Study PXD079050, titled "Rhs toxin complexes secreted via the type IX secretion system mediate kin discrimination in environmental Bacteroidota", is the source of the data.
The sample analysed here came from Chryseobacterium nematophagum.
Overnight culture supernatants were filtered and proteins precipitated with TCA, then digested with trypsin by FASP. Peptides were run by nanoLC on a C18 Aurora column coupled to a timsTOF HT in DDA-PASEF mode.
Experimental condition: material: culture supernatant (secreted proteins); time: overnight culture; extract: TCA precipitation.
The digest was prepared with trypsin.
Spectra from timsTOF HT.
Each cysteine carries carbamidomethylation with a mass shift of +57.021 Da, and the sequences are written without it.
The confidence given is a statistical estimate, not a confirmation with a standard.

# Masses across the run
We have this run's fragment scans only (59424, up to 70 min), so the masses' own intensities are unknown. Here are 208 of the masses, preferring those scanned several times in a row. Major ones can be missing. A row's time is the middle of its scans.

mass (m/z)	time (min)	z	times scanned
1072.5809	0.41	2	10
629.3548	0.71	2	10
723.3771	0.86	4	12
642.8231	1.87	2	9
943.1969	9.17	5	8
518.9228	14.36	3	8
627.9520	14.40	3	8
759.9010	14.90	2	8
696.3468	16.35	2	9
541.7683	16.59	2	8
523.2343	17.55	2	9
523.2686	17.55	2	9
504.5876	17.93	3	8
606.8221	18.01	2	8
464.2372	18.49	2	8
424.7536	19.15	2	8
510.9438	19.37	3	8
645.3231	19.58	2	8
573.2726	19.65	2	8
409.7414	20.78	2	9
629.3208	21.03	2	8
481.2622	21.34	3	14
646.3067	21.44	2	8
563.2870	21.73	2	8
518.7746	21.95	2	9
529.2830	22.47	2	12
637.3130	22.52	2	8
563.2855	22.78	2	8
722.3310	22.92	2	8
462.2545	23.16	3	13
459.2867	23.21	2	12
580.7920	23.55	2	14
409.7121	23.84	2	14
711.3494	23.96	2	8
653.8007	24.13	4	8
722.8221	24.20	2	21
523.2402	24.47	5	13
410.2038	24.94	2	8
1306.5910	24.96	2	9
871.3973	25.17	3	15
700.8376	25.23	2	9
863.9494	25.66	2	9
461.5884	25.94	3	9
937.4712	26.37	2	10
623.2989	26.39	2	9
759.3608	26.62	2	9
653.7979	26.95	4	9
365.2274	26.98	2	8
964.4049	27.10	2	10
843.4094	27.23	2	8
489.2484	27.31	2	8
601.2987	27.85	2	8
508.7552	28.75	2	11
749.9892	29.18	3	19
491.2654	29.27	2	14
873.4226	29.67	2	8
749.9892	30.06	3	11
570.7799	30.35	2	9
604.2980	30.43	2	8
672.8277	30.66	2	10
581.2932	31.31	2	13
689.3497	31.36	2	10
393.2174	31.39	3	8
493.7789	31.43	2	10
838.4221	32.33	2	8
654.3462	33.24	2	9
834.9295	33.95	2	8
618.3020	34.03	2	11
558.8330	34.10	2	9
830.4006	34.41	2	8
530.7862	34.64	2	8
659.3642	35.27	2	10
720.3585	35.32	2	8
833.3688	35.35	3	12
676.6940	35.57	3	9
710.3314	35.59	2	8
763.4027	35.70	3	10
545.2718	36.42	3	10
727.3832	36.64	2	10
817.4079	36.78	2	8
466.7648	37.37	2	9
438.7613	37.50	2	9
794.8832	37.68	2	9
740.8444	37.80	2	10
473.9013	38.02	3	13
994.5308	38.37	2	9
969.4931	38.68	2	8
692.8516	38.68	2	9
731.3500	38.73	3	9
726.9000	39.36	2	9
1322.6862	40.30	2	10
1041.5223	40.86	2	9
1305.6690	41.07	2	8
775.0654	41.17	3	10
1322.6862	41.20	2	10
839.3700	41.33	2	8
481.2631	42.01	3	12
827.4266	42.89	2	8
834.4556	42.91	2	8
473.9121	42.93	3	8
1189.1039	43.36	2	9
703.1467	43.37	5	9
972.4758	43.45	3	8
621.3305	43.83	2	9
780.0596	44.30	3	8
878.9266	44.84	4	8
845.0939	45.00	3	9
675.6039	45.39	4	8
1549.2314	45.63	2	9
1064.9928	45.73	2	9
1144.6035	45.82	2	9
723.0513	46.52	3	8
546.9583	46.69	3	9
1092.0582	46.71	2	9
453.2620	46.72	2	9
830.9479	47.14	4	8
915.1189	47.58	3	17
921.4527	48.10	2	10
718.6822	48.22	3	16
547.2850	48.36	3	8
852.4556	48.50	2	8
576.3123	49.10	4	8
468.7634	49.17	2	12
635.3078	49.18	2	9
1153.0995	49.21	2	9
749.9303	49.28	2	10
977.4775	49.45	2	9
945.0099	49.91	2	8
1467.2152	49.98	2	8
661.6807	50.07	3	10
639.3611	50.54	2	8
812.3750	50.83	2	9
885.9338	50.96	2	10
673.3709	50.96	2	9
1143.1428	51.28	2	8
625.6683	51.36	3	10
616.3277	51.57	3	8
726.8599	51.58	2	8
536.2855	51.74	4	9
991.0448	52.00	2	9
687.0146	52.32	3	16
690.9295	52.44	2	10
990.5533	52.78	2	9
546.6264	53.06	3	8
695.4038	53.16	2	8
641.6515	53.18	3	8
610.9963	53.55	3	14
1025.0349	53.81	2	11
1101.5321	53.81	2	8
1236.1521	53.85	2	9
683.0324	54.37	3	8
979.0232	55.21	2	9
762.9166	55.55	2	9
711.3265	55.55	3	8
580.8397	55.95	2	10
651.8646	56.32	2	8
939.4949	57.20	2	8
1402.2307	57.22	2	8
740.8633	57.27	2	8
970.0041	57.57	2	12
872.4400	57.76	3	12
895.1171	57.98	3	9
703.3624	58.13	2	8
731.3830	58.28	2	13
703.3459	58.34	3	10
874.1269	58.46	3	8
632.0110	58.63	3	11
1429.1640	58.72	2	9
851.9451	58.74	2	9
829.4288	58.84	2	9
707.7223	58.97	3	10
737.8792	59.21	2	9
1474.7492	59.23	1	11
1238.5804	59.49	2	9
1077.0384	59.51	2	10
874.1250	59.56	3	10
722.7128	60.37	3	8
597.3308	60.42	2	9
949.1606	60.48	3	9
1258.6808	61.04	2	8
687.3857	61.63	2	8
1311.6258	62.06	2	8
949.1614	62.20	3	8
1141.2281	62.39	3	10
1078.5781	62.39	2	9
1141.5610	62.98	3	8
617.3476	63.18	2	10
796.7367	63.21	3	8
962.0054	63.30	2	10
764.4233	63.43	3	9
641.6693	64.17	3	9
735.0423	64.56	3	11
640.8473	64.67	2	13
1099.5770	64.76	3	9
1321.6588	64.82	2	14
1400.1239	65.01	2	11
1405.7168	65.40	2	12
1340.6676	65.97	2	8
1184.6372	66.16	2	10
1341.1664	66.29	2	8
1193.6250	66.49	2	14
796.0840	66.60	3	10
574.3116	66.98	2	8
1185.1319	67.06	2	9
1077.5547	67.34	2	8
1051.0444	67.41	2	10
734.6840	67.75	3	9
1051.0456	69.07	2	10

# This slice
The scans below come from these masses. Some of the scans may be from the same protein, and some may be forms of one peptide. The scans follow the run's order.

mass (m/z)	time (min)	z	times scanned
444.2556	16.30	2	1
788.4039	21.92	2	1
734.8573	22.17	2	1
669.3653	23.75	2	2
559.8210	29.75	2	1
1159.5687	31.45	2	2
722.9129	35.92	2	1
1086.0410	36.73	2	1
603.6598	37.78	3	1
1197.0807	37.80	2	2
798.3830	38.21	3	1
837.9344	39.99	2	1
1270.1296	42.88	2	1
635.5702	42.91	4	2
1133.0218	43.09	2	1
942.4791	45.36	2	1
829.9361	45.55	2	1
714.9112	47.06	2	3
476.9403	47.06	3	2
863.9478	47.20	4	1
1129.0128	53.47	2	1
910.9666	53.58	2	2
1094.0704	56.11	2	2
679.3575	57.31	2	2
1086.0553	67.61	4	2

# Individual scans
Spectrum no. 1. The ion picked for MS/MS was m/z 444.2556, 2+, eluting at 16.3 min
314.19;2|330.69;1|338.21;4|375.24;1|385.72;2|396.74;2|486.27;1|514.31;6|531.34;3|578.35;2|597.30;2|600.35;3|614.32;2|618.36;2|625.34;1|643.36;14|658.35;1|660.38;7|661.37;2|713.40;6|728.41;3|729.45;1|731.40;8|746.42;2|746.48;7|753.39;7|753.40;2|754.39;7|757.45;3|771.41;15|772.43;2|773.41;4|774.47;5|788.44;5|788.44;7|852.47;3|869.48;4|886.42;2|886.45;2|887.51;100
Rank 1: VQESLRR (high)
Protein: Urocanate hydratase (hutU, A0A3M7LAC7)
Peak assignments: y2-NH3 314.19, y5++ 330.69, y6-H2O++ 385.72, ESLR internal 486.27, y4-NH3 514.31, y4 531.34, y5-NH3 643.36, y5 660.38, b6 713.40, y6-NH3 771.41, y6 788.44, prec 887.51

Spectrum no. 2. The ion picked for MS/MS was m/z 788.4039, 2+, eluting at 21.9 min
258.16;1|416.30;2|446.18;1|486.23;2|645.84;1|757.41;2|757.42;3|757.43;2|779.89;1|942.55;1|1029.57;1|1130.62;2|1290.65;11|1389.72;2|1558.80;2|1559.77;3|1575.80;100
Rank 1: WVCTSGKPEDLKR (very high)
Protein: Urocanate hydratase (hutU, A0A3M7LAC7)
Peak assignments: a2 258.16, y3 416.30, b3 446.18, y11++ 645.84, y6 757.42, prec-NH3++ 779.89, y8 942.55, y9 1029.57, y10 1130.62, y11 1290.65, y12 1389.72, prec 1575.80

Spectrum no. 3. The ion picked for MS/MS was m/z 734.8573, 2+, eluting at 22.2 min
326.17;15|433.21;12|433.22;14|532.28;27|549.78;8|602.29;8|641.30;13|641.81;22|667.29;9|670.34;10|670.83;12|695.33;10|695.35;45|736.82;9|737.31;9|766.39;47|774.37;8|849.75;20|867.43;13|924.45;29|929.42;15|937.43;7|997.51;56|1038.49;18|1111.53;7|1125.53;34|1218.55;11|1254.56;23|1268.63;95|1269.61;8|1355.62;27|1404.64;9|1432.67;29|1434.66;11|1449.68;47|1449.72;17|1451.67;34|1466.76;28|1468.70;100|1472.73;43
Rank 1: ITESNGTAYVNSGR (very high)
Protein: MarR family transcriptional regulator (D1631_10855, A0A3M7THM9)
Peak assignments: b3-H2O 326.17, y4 433.22, y5 532.28, b6 602.29, y6 695.35, y7 766.39, b8 774.37, y8 867.43, y9 924.45, b9 937.43, y10 1038.49, y11 1125.53, y12 1254.56, y13 1355.62, prec 1468.70

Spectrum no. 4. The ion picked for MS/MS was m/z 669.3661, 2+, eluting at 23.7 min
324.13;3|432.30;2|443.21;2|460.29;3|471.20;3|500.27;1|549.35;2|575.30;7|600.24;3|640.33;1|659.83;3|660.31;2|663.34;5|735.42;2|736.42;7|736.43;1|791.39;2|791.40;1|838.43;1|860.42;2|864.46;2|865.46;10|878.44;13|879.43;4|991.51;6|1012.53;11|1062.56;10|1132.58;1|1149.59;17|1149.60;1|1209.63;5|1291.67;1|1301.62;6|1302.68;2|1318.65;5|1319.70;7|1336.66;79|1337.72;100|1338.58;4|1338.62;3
Rank 1: KFAISQSSVSQR (high)
Protein: MarR family transcriptional regulator (D1631_10855, A0A3M7THM9)
Peak assignments: a4 432.30, b4 460.29, y6 663.34, y7 791.40, y8-H2O 860.42, y8 878.44, y9 991.51, y10 1062.56, y11 1209.63, prec 1337.72

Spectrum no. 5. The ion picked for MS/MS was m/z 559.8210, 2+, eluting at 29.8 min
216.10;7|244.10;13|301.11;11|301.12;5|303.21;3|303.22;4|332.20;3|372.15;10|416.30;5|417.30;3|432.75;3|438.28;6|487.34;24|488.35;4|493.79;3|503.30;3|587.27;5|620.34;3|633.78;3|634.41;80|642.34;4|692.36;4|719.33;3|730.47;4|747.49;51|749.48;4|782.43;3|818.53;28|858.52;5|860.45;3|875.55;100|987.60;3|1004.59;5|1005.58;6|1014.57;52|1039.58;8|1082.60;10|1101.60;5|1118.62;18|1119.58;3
Rank 1: NEGAIFAIKR (very high)
Protein: Urocanate hydratase (hutU, A0A3M7LAC7)
Peak assignments: a2 216.10, b2 244.10, b3 301.11, y2 303.21, AIF internal 332.20, b4 372.15, y3 416.30, y8++ 438.28, y4 487.34, y9-H2O++ 493.79, y5 634.41, y6-NH3 730.47, y6 747.49, y7 818.53, y8-NH3 858.52, y8 875.55, y9 1004.59, y9 iso1 1005.58

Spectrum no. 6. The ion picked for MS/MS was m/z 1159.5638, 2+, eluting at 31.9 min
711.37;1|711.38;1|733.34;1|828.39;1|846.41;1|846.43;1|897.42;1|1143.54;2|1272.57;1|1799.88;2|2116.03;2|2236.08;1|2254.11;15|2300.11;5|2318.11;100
Rank 1: no peptide assigned

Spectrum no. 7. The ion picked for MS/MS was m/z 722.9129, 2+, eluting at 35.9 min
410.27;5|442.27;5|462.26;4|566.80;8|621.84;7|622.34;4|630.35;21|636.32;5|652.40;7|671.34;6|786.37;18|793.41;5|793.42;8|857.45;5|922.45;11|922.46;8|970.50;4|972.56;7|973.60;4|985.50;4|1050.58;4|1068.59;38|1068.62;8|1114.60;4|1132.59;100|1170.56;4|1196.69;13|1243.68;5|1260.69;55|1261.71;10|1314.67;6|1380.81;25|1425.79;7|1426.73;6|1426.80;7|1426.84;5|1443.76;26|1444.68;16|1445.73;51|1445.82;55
Rank 1: ALKPIEAM[+15.9949]LDLSK (very high)
Protein: Quinolinate synthase (nadA, A0A3M7L5C0)
Peak assignments: b4 410.27, y4 462.26, y10++ 566.80, y11-H2O++ 621.84, y11-NH3++ 622.34, b6 652.40, PIEAM[+15.9949]L internal 671.34, y7 793.41, y8 922.46, y10-CH4SO 1068.59, y10 1132.59, y11-CH4SO 1196.69, y11 1260.69

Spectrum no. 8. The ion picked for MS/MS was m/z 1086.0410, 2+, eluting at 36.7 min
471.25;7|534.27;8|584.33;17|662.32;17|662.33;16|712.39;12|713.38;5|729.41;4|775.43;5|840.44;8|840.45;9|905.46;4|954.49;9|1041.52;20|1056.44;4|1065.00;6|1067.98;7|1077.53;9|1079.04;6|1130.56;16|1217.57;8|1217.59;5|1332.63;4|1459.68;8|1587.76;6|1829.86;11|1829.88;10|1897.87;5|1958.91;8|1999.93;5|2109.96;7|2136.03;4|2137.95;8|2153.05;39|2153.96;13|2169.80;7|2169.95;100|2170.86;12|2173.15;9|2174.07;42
Rank 1: VLEEIQQNSPEEIQQQMK (very high)
Protein: Urocanate hydratase (hutU, A0A3M7LAC7)
Peak assignments: b4 471.25, y4 534.27, b5 584.33, y5 662.33, b6 712.39, b7 840.44, b8 954.49, b9 1041.52, prec-NH3++ 1077.53, y9 1130.56, y10 1217.59, y12 1459.68, y13 1587.76, y15 1829.86, y16 1958.91

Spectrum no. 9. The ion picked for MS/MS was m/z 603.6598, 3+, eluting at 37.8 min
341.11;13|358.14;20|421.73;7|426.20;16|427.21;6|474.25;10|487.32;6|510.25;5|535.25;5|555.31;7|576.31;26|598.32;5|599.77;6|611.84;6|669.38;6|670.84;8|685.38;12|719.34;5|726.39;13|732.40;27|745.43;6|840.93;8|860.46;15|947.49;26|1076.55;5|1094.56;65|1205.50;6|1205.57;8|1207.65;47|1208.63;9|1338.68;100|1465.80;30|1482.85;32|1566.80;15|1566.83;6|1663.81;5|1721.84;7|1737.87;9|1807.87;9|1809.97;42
Rank 1: YYLFLNKENHLLNK (high)
Protein: DUF4292 domain-containing protein (D1632_00770, A0A3M7LE92)
Peak assignments: y4 487.32, y9++ 555.31, y10++ 611.84, y11++ 685.38, y12-NH3 1465.80, y12 1482.85
Probably mixed in: AGNDIMLFSQGVSEGKR/3 at m/z 603.64, with b4 358.14, y7 732.40, y8 860.46, y10 1094.56, y12 1338.68

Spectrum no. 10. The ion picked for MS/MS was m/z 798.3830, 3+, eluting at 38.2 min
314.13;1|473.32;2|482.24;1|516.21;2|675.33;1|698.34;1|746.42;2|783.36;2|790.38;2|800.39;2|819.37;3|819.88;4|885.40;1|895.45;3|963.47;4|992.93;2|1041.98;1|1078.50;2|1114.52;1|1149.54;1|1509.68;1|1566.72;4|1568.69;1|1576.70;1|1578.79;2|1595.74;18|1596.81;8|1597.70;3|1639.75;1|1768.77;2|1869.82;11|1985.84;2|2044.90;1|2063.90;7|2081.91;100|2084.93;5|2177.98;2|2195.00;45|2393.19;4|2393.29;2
Rank 1: VVLPDTMAGCSLADGCSGEGLRK (very high)
Protein: Quinolinate synthase (nadA, A0A3M7L5C0)
Peak assignments: PDT internal 314.13, y4 473.32, y9++ 482.24, PDTMA internal 516.21, y13++ 675.33, y7 746.42, y16++ 819.37, y16++ iso1 819.88, y9 963.47, y19++ 992.93, y10 1078.50, y11 1149.54, y14 1509.68, y15 1566.72, y17 1768.77, y18 1869.82, y20-H2O 2063.90, y20 2081.91, y21-NH3 2177.98, y21 2195.00

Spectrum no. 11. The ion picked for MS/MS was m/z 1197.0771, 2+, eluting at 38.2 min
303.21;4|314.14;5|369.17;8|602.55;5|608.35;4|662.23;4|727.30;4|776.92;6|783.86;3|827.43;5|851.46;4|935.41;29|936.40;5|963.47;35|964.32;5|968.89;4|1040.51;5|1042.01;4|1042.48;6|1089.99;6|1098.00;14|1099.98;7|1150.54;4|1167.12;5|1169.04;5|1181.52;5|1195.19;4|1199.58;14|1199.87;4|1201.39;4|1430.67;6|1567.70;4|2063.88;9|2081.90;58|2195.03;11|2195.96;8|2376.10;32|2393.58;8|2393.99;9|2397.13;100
Same neutral mass as scan 10, in a different charge state and at about the same time. The peaks in common include scan 10's y9, y20 and y21.
Rank 1: VVLPDTMAGCSLADGCSGEGLRK (high)
Protein: Quinolinate synthase (nadA, A0A3M7L5C0)
Peak assignments: y2 303.21, y15++ 783.86, b8 827.43, y18++ 935.41, y9 963.47, y21++ 1098.00, b14 1430.67, y20-H2O 2063.88, y20 2081.90, y21 2195.03

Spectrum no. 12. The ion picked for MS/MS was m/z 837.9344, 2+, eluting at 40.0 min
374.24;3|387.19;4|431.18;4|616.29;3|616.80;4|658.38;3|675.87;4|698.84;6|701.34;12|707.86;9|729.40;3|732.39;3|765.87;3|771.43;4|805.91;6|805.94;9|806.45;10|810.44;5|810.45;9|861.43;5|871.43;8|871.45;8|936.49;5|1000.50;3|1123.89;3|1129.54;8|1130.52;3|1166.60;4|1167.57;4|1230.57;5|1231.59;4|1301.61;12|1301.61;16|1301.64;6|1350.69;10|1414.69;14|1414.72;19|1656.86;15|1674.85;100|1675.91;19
Rank 1: FIIATEEGILHEM[+15.9949]R (very high)
Protein: Quinolinate synthase (nadA, A0A3M7L5C0)
Peak assignments: b3 374.24, y3-CH4SO 387.19, ATEE internal 431.18, y12-H2O++ 698.84, y5 701.34, y12++ 707.86, b8 861.43, y7 871.45, y8 1000.50, y9 1129.54, y10 1230.57, y11 1301.61, y12-CH4SO 1350.69, y12 1414.69, prec 1674.85

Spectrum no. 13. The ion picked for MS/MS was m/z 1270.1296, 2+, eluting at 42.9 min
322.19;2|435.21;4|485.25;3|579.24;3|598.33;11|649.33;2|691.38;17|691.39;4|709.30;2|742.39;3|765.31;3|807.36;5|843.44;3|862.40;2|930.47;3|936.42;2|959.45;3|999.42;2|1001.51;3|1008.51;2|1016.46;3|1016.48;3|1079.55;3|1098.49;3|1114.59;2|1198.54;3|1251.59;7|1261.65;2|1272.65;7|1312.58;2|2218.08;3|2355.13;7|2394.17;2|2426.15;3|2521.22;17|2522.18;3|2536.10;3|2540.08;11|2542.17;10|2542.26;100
Rank 1: LAHYIGSTSALLNYVEKEDCQK (very high)
Protein: Quinolinate synthase (nadA, A0A3M7L5C0)
Peak assignments: b3 322.19, y3 435.21, b4 485.25, b5 598.33, b7 742.39, y6 807.36, b8 843.44, b9 930.47, y7 936.42, b10 1001.51, b11 1114.59, y9 1198.54, y10 1312.58, y19 2218.08, y20 2355.13, y21 2426.15

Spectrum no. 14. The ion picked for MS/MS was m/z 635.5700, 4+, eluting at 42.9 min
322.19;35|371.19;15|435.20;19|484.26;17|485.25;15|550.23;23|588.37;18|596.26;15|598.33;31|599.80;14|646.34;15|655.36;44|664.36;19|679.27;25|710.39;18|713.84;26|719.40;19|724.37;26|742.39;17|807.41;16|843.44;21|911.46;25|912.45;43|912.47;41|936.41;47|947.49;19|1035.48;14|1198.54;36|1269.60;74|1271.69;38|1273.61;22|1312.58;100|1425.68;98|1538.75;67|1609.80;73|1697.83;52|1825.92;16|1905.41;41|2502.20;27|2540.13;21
The same neutral mass as scan 13, at another charge and at about the same time. Recurring here: that scan's b4, b5, b7, b8, y3, y7, y9 and y10.
Rank 1: LAHYIGSTSALLNYVEKEDCQK (very high)
Protein: Quinolinate synthase (nadA, A0A3M7L5C0)
Peak assignments: b3 322.19, y3 435.20, b4 485.25, y4 550.23, b5 598.33, b6 655.36, y5 679.27, b7-H2O 724.37, b7 742.39, b8 843.44, b9-H2O 912.45, y7 936.41, y8 1035.48, y9 1198.54, y10 1312.58, y11 1425.68, y12 1538.75, y13 1609.80

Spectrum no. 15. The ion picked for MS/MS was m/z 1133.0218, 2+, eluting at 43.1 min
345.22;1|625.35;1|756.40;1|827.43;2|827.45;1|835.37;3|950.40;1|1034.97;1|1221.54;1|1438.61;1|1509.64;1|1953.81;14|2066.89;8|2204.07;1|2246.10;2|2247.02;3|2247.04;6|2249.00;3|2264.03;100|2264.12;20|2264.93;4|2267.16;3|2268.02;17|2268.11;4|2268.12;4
Against scan 10, this peptide measures about 128.10 Da lighter. Shifted by that mass: scan 10's y4 to 345.22 (y3 here), y9 to 835.37 (y8 here), y10 to 950.40 (y9 here), y15 to 1438.61 (y14 here), y20 to 1953.81 (y19 here).
Rank 1: VVLPDTMAGCSLADGCSGEGLR (high)
Protein: Quinolinate synthase (nadA, A0A3M7L5C0)
Peak assignments: y3 345.22, b6 625.35, b7 756.40, b8 827.43, y8 835.37, y9 950.40, y12 1221.54, y14 1438.61, y15 1509.64, y19 1953.81, y20 2066.89

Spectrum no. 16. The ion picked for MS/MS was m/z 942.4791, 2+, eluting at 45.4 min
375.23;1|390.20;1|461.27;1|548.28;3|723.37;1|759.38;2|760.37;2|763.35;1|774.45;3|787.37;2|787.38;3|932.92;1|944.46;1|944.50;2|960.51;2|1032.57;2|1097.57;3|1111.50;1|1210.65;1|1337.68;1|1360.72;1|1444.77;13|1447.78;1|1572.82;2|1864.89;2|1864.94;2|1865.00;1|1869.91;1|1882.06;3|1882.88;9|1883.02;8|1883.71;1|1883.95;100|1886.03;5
Rank 1: YFEPHLHADLLPEFR (high)
Protein: Urocanate hydratase (hutU, A0A3M7LAC7)
Peak assignments: y4 548.28, a6 759.38, y6 774.45, b6 787.37, y8 960.51, y9 1097.57, y10 1210.65, y12 1444.77, prec 1883.95

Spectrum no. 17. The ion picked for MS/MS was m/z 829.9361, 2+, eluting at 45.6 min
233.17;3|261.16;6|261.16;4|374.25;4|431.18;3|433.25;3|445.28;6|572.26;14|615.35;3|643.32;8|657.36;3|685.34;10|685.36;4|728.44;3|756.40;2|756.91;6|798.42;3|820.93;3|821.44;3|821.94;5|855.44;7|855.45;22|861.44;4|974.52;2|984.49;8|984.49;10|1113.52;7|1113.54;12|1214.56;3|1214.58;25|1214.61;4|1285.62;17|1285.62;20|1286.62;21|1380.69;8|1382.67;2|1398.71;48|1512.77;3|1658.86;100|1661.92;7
Against scan 12, the neutral mass is about 16.00 Da lighter. Shared peaks include that scan's b3 and b8. Moved by the same mass: that scan's y5 to 685.34, y7 to 855.45, y8 to 984.49, y9 to 1113.54, y10 to 1214.58.
Rank 1: FIIATEEGILHEMR (very high)
Protein: Quinolinate synthase (nadA, A0A3M7L5C0)
Peak assignments: a2 233.17, b2 261.16, b3 374.25, ATEE internal 431.18, b4 445.28, y4 572.26, y11++ 643.32, b6-H2O 657.36, y5 685.34, y13++ 756.40, y6 798.42, prec-H2O++ 820.93, y7 855.45, b8 861.44, b9 974.52, y8 984.49, y9 1113.54, y10 1214.58, y11 1285.62, y11 iso1 1286.62, y12-H2O 1380.69, y12 1398.71, prec 1658.86

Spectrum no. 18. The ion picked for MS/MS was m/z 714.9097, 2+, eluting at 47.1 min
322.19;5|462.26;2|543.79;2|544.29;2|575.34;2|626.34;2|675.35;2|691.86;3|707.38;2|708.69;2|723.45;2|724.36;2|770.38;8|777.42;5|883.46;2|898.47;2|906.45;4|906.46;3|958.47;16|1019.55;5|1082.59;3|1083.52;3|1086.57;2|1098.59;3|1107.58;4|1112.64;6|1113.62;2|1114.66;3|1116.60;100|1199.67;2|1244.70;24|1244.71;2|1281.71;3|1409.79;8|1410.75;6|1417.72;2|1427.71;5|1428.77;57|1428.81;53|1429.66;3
Relative to scan 7, the neutral mass is about 16.01 Da lighter. Recurring here: scan 7's y4. Moved by the same mass: scan 7's y8 to 906.46, y10 to 1116.60, y11 to 1244.70.
Rank 1: ALKPIEAMLDLSK (very high)
Protein: Quinolinate synthase (nadA, A0A3M7L5C0)
Peak assignments: y4 462.26, y5 575.34, b7 723.45, y7 777.42, y8 906.46, y9 1019.55, b10 1082.59, y10-H2O 1098.59, y10 1116.60, y11 1244.70, prec 1428.81

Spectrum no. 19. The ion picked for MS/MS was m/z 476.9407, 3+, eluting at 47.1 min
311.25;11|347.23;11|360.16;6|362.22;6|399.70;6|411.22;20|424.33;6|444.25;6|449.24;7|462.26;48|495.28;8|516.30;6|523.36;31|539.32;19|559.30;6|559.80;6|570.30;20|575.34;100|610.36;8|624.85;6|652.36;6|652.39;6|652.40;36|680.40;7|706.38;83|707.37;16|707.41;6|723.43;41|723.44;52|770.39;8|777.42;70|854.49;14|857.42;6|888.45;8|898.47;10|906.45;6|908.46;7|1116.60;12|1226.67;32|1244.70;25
The same neutral mass as scan 18, in a different charge state and at about the same time. Recurring here: that scan's b7, y4, y5, y7, y10 and y11.
Rank 1: ALKPIEAMLDLSK (very high)
Protein: Quinolinate synthase (nadA, A0A3M7L5C0)
Peak assignments: y3 347.23, b7++ 362.22, y4-H2O 444.25, y4 462.26, b5 523.36, y5 575.34, b6 652.40, y6 706.38, b7 723.44, y7 777.42, b8 854.49, y8-H2O 888.45, y10 1116.60, y11-H2O 1226.67, y11 1244.70

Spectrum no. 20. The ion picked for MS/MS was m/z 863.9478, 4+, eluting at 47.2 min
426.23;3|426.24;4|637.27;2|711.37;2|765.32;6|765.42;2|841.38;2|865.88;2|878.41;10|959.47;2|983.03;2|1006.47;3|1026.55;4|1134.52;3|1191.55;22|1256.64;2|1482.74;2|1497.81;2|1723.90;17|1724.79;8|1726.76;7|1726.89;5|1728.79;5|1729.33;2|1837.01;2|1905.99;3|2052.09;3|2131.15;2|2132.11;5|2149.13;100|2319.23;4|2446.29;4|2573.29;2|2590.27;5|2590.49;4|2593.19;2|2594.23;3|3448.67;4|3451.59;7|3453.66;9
Rank 1: MTFQEQIQQGIPSQLPEIKPYETSINHAPK (high)
Protein: Urocanate hydratase (hutU, A0A3M7LAC7)
Peak assignments: IPSQ internal 426.24, b5 637.27, b6 765.32, b7 878.41, y17++ 983.03, b8 1006.47, y18++ 1026.55, b9 1134.52, b10 1191.55, y11 1256.64, y13 1497.81, y15 1723.90, prec++ 1726.89, y16 1837.01, y18 2052.09, y19-H2O 2131.15, y19-NH3 2132.11, y19 2149.13, y21 2319.23

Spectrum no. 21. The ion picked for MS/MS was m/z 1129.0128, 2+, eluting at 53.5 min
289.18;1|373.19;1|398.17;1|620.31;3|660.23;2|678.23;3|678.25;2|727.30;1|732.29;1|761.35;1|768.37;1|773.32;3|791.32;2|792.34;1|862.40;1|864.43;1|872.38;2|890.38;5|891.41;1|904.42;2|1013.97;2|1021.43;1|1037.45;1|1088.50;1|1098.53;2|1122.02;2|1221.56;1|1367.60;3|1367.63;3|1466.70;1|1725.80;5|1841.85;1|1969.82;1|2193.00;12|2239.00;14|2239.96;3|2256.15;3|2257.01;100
Rank 1: ETNADM[+15.9949]IVFCGVHFMAEAAK (high)
Protein: Quinolinate synthase (nadA, A0A3M7L5C0)
Peak assignments: y3 289.18, b4-H2O 398.17, y6 620.31, b6-H2O 660.23, b6 678.23, b7-H2O 773.32, b7 791.32, a8 862.40, b8-H2O 872.38, b8 890.38, y8 904.42, y18++ 1013.97, b9 1037.45, y12 1367.63, y13 1466.70, y16 1841.85, prec 2257.01

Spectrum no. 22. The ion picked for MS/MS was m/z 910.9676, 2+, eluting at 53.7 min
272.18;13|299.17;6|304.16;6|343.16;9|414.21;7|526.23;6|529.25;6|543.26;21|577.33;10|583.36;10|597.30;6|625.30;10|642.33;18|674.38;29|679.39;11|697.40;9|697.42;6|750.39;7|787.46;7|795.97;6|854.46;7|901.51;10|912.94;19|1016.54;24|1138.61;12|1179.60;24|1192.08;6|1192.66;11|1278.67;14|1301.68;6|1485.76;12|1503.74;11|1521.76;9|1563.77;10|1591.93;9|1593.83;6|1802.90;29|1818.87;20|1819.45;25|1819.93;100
Rank 1: WINEVYDNLGTLVER (very high)
Protein: Urocanate hydratase (hutU, A0A3M7LAC7)
Peak assignments: a2 272.18, y2 304.16, NEV internal 343.16, b3 414.21, b4-NH3 526.23, b4 543.26, b5-NH3 625.30, b5 642.33, y6 674.38, y7 787.46, y8 901.51, y9 1016.54, y10 1179.60, y11 1278.67, y13-H2O 1503.74, y13 1521.76

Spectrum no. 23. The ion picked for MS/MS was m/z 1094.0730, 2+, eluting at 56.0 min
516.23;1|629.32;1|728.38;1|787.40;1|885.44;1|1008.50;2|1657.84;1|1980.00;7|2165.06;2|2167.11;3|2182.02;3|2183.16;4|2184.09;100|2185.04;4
Rank 1: AESDIIVTSSNAETIIDALPK (low)
Protein: Quinolinate synthase (nadA, A0A3M7L5C0), if the peptide is right
Peak assignments: b5 516.23, b6 629.32, b7 728.38

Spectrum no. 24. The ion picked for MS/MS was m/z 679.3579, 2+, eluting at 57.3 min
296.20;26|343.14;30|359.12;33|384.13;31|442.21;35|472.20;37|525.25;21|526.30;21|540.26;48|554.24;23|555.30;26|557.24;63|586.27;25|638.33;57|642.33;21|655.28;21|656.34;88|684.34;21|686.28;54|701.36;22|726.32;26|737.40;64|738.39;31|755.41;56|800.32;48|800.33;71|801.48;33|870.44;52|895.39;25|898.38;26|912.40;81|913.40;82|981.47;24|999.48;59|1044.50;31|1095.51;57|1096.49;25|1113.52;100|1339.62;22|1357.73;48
Rank 1: VTLPNMVDENLL (very high)
Protein: Urocanate hydratase (hutU, A0A3M7LAC7)
Peak assignments: b3-H2O 296.20, PNM internal 343.14, DEN internal 359.12, PNMV internal 442.21, DENL internal 472.20, PNMVD internal 557.24, y5-NH3 586.27, b6-H2O 638.33, b6 656.34, PNMVDE internal 686.28, b7-H2O 737.40, b7-NH3 738.39, b7 755.41, b8 870.44, b9-H2O 981.47, b9 999.48, y9 1044.50, b10-H2O 1095.51, b10-NH3 1096.49, b10 1113.52

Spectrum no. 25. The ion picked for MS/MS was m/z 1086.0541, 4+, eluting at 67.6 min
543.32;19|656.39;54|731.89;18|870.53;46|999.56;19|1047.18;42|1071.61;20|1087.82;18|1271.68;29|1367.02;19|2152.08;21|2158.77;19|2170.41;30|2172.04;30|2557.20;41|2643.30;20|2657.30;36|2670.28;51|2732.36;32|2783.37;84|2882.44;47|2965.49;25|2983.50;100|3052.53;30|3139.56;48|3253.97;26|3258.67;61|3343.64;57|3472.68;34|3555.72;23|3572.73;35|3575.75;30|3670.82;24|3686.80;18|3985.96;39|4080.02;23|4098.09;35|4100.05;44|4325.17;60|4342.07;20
Rank 1: EKHPNALVATYINCNAETKAESDIIVTSSNAETIIDALPK (high)
Protein: Quinolinate synthase (nadA, A0A3M7L5C0)
Peak assignments: y5 543.32, y6 656.39, y8 870.53, y9 999.56, y12 1271.68, b23 2557.20, b24 2670.28, b25 2783.37, b26 2882.44, b27-H2O 2965.49, b27 2983.50, b28-H2O 3052.53, b29-H2O 3139.56, b33-NH3 3555.72, b33 3572.73, b38-H2O 4080.02, b38 4098.09

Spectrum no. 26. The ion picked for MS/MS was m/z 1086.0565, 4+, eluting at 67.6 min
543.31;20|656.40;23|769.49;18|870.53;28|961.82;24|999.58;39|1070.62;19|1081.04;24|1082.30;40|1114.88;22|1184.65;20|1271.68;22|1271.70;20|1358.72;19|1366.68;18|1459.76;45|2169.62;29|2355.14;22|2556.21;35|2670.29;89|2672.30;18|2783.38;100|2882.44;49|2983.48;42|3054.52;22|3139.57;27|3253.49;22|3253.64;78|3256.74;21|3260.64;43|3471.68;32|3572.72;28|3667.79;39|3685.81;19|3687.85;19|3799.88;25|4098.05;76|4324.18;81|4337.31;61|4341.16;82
The same precursor as scan 25 and at about the same time. The peaks in common include that scan's b27, b33, b38, y5, y6, y8, y9 and y12.
Rank 1: EKHPNALVATYINCNAETKAESDIIVTSSNAETIIDALPK (high)
Protein: Quinolinate synthase (nadA, A0A3M7L5C0)
Peak assignments: y5 543.31, y6 656.40, y7 769.49, y8 870.53, y9 999.58, y10 1070.62, b31+++ 1114.88, y11 1184.65, y12 1271.68, y13 1358.72, b38+++ 1366.68, y14 1459.76, b21 2355.14, b24 2670.29, b25 2783.38, b26 2882.44, b27 2983.48, b29-H2O 3139.57, b32 3471.68, b33 3572.72, b34-H2O 3667.79, b34 3685.81, b38 4098.05

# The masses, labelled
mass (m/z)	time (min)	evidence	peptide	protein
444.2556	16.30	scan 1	VQESLRR	hutU
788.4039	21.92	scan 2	WVCTSGKPEDLKR	hutU
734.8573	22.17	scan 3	ITESNGTAYVNSGR	MarR family transcriptional regulator (A0A3M7THM9)
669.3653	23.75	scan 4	KFAISQSSVSQR	MarR family transcriptional regulator (A0A3M7THM9)
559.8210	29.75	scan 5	NEGAIFAIKR	hutU
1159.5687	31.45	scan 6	unassigned	-
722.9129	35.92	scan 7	ALKPIEAM[+15.9949]LDLSK	nadA
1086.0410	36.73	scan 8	VLEEIQQNSPEEIQQQMK	hutU
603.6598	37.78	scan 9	YYLFLNKENHLLNK	DUF4292 domain-containing protein (A0A3M7LE92)
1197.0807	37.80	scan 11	VVLPDTMAGCSLADGCSGEGLRK	nadA
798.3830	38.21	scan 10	VVLPDTMAGCSLADGCSGEGLRK	nadA
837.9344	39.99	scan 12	FIIATEEGILHEM[+15.9949]R	nadA
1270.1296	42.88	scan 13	LAHYIGSTSALLNYVEKEDCQK	nadA
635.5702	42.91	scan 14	LAHYIGSTSALLNYVEKEDCQK	nadA
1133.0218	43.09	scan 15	VVLPDTMAGCSLADGCSGEGLR	nadA
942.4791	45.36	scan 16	YFEPHLHADLLPEFR	hutU
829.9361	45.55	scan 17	FIIATEEGILHEMR	nadA
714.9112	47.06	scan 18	ALKPIEAMLDLSK	nadA
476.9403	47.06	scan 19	ALKPIEAMLDLSK	nadA
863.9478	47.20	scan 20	MTFQEQIQQGIPSQLPEIKPYETSINHAPK	hutU
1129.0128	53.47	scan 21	ETNADM[+15.9949]IVFCGVHFMAEAAK	nadA
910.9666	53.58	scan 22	WINEVYDNLGTLVER	hutU
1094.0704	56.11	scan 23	AESDIIVTSSNAETIIDALPK (uncertain)	nadA, if the peptide is right
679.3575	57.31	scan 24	VTLPNMVDENLL	hutU
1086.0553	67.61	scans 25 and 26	EKHPNALVATYINCNAETKAESDIIVTSSNAETIIDALPK	nadA

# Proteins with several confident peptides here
- Scans 1, 2, 5, 8, 16, 20, 22 and 24: 8 peptides of Urocanate hydratase (hutU, A0A3M7LAC7). These scans cover residues 1-30, 50-64, 282-296, 371-377, 445-457, 465-482, 631-640 and 650-661 of its 661 residues.
- Scans 3 and 4: 2 peptides of MarR family transcriptional regulator (D1631_10855, A0A3M7THM9). These scans cover residues 90-103 and 167-178 of its 201 residues.
- Scans 7, 10, 11, 12, 13, 14, 15, 17, 18, 19, 21, 25 and 26: 7 peptides of Quinolinate synthase (nadA, A0A3M7L5C0). These scans cover residues 76-95, 103-125, 128-167, 234-269 and 324-336 of its 339 residues. Scan 23 may belong here too.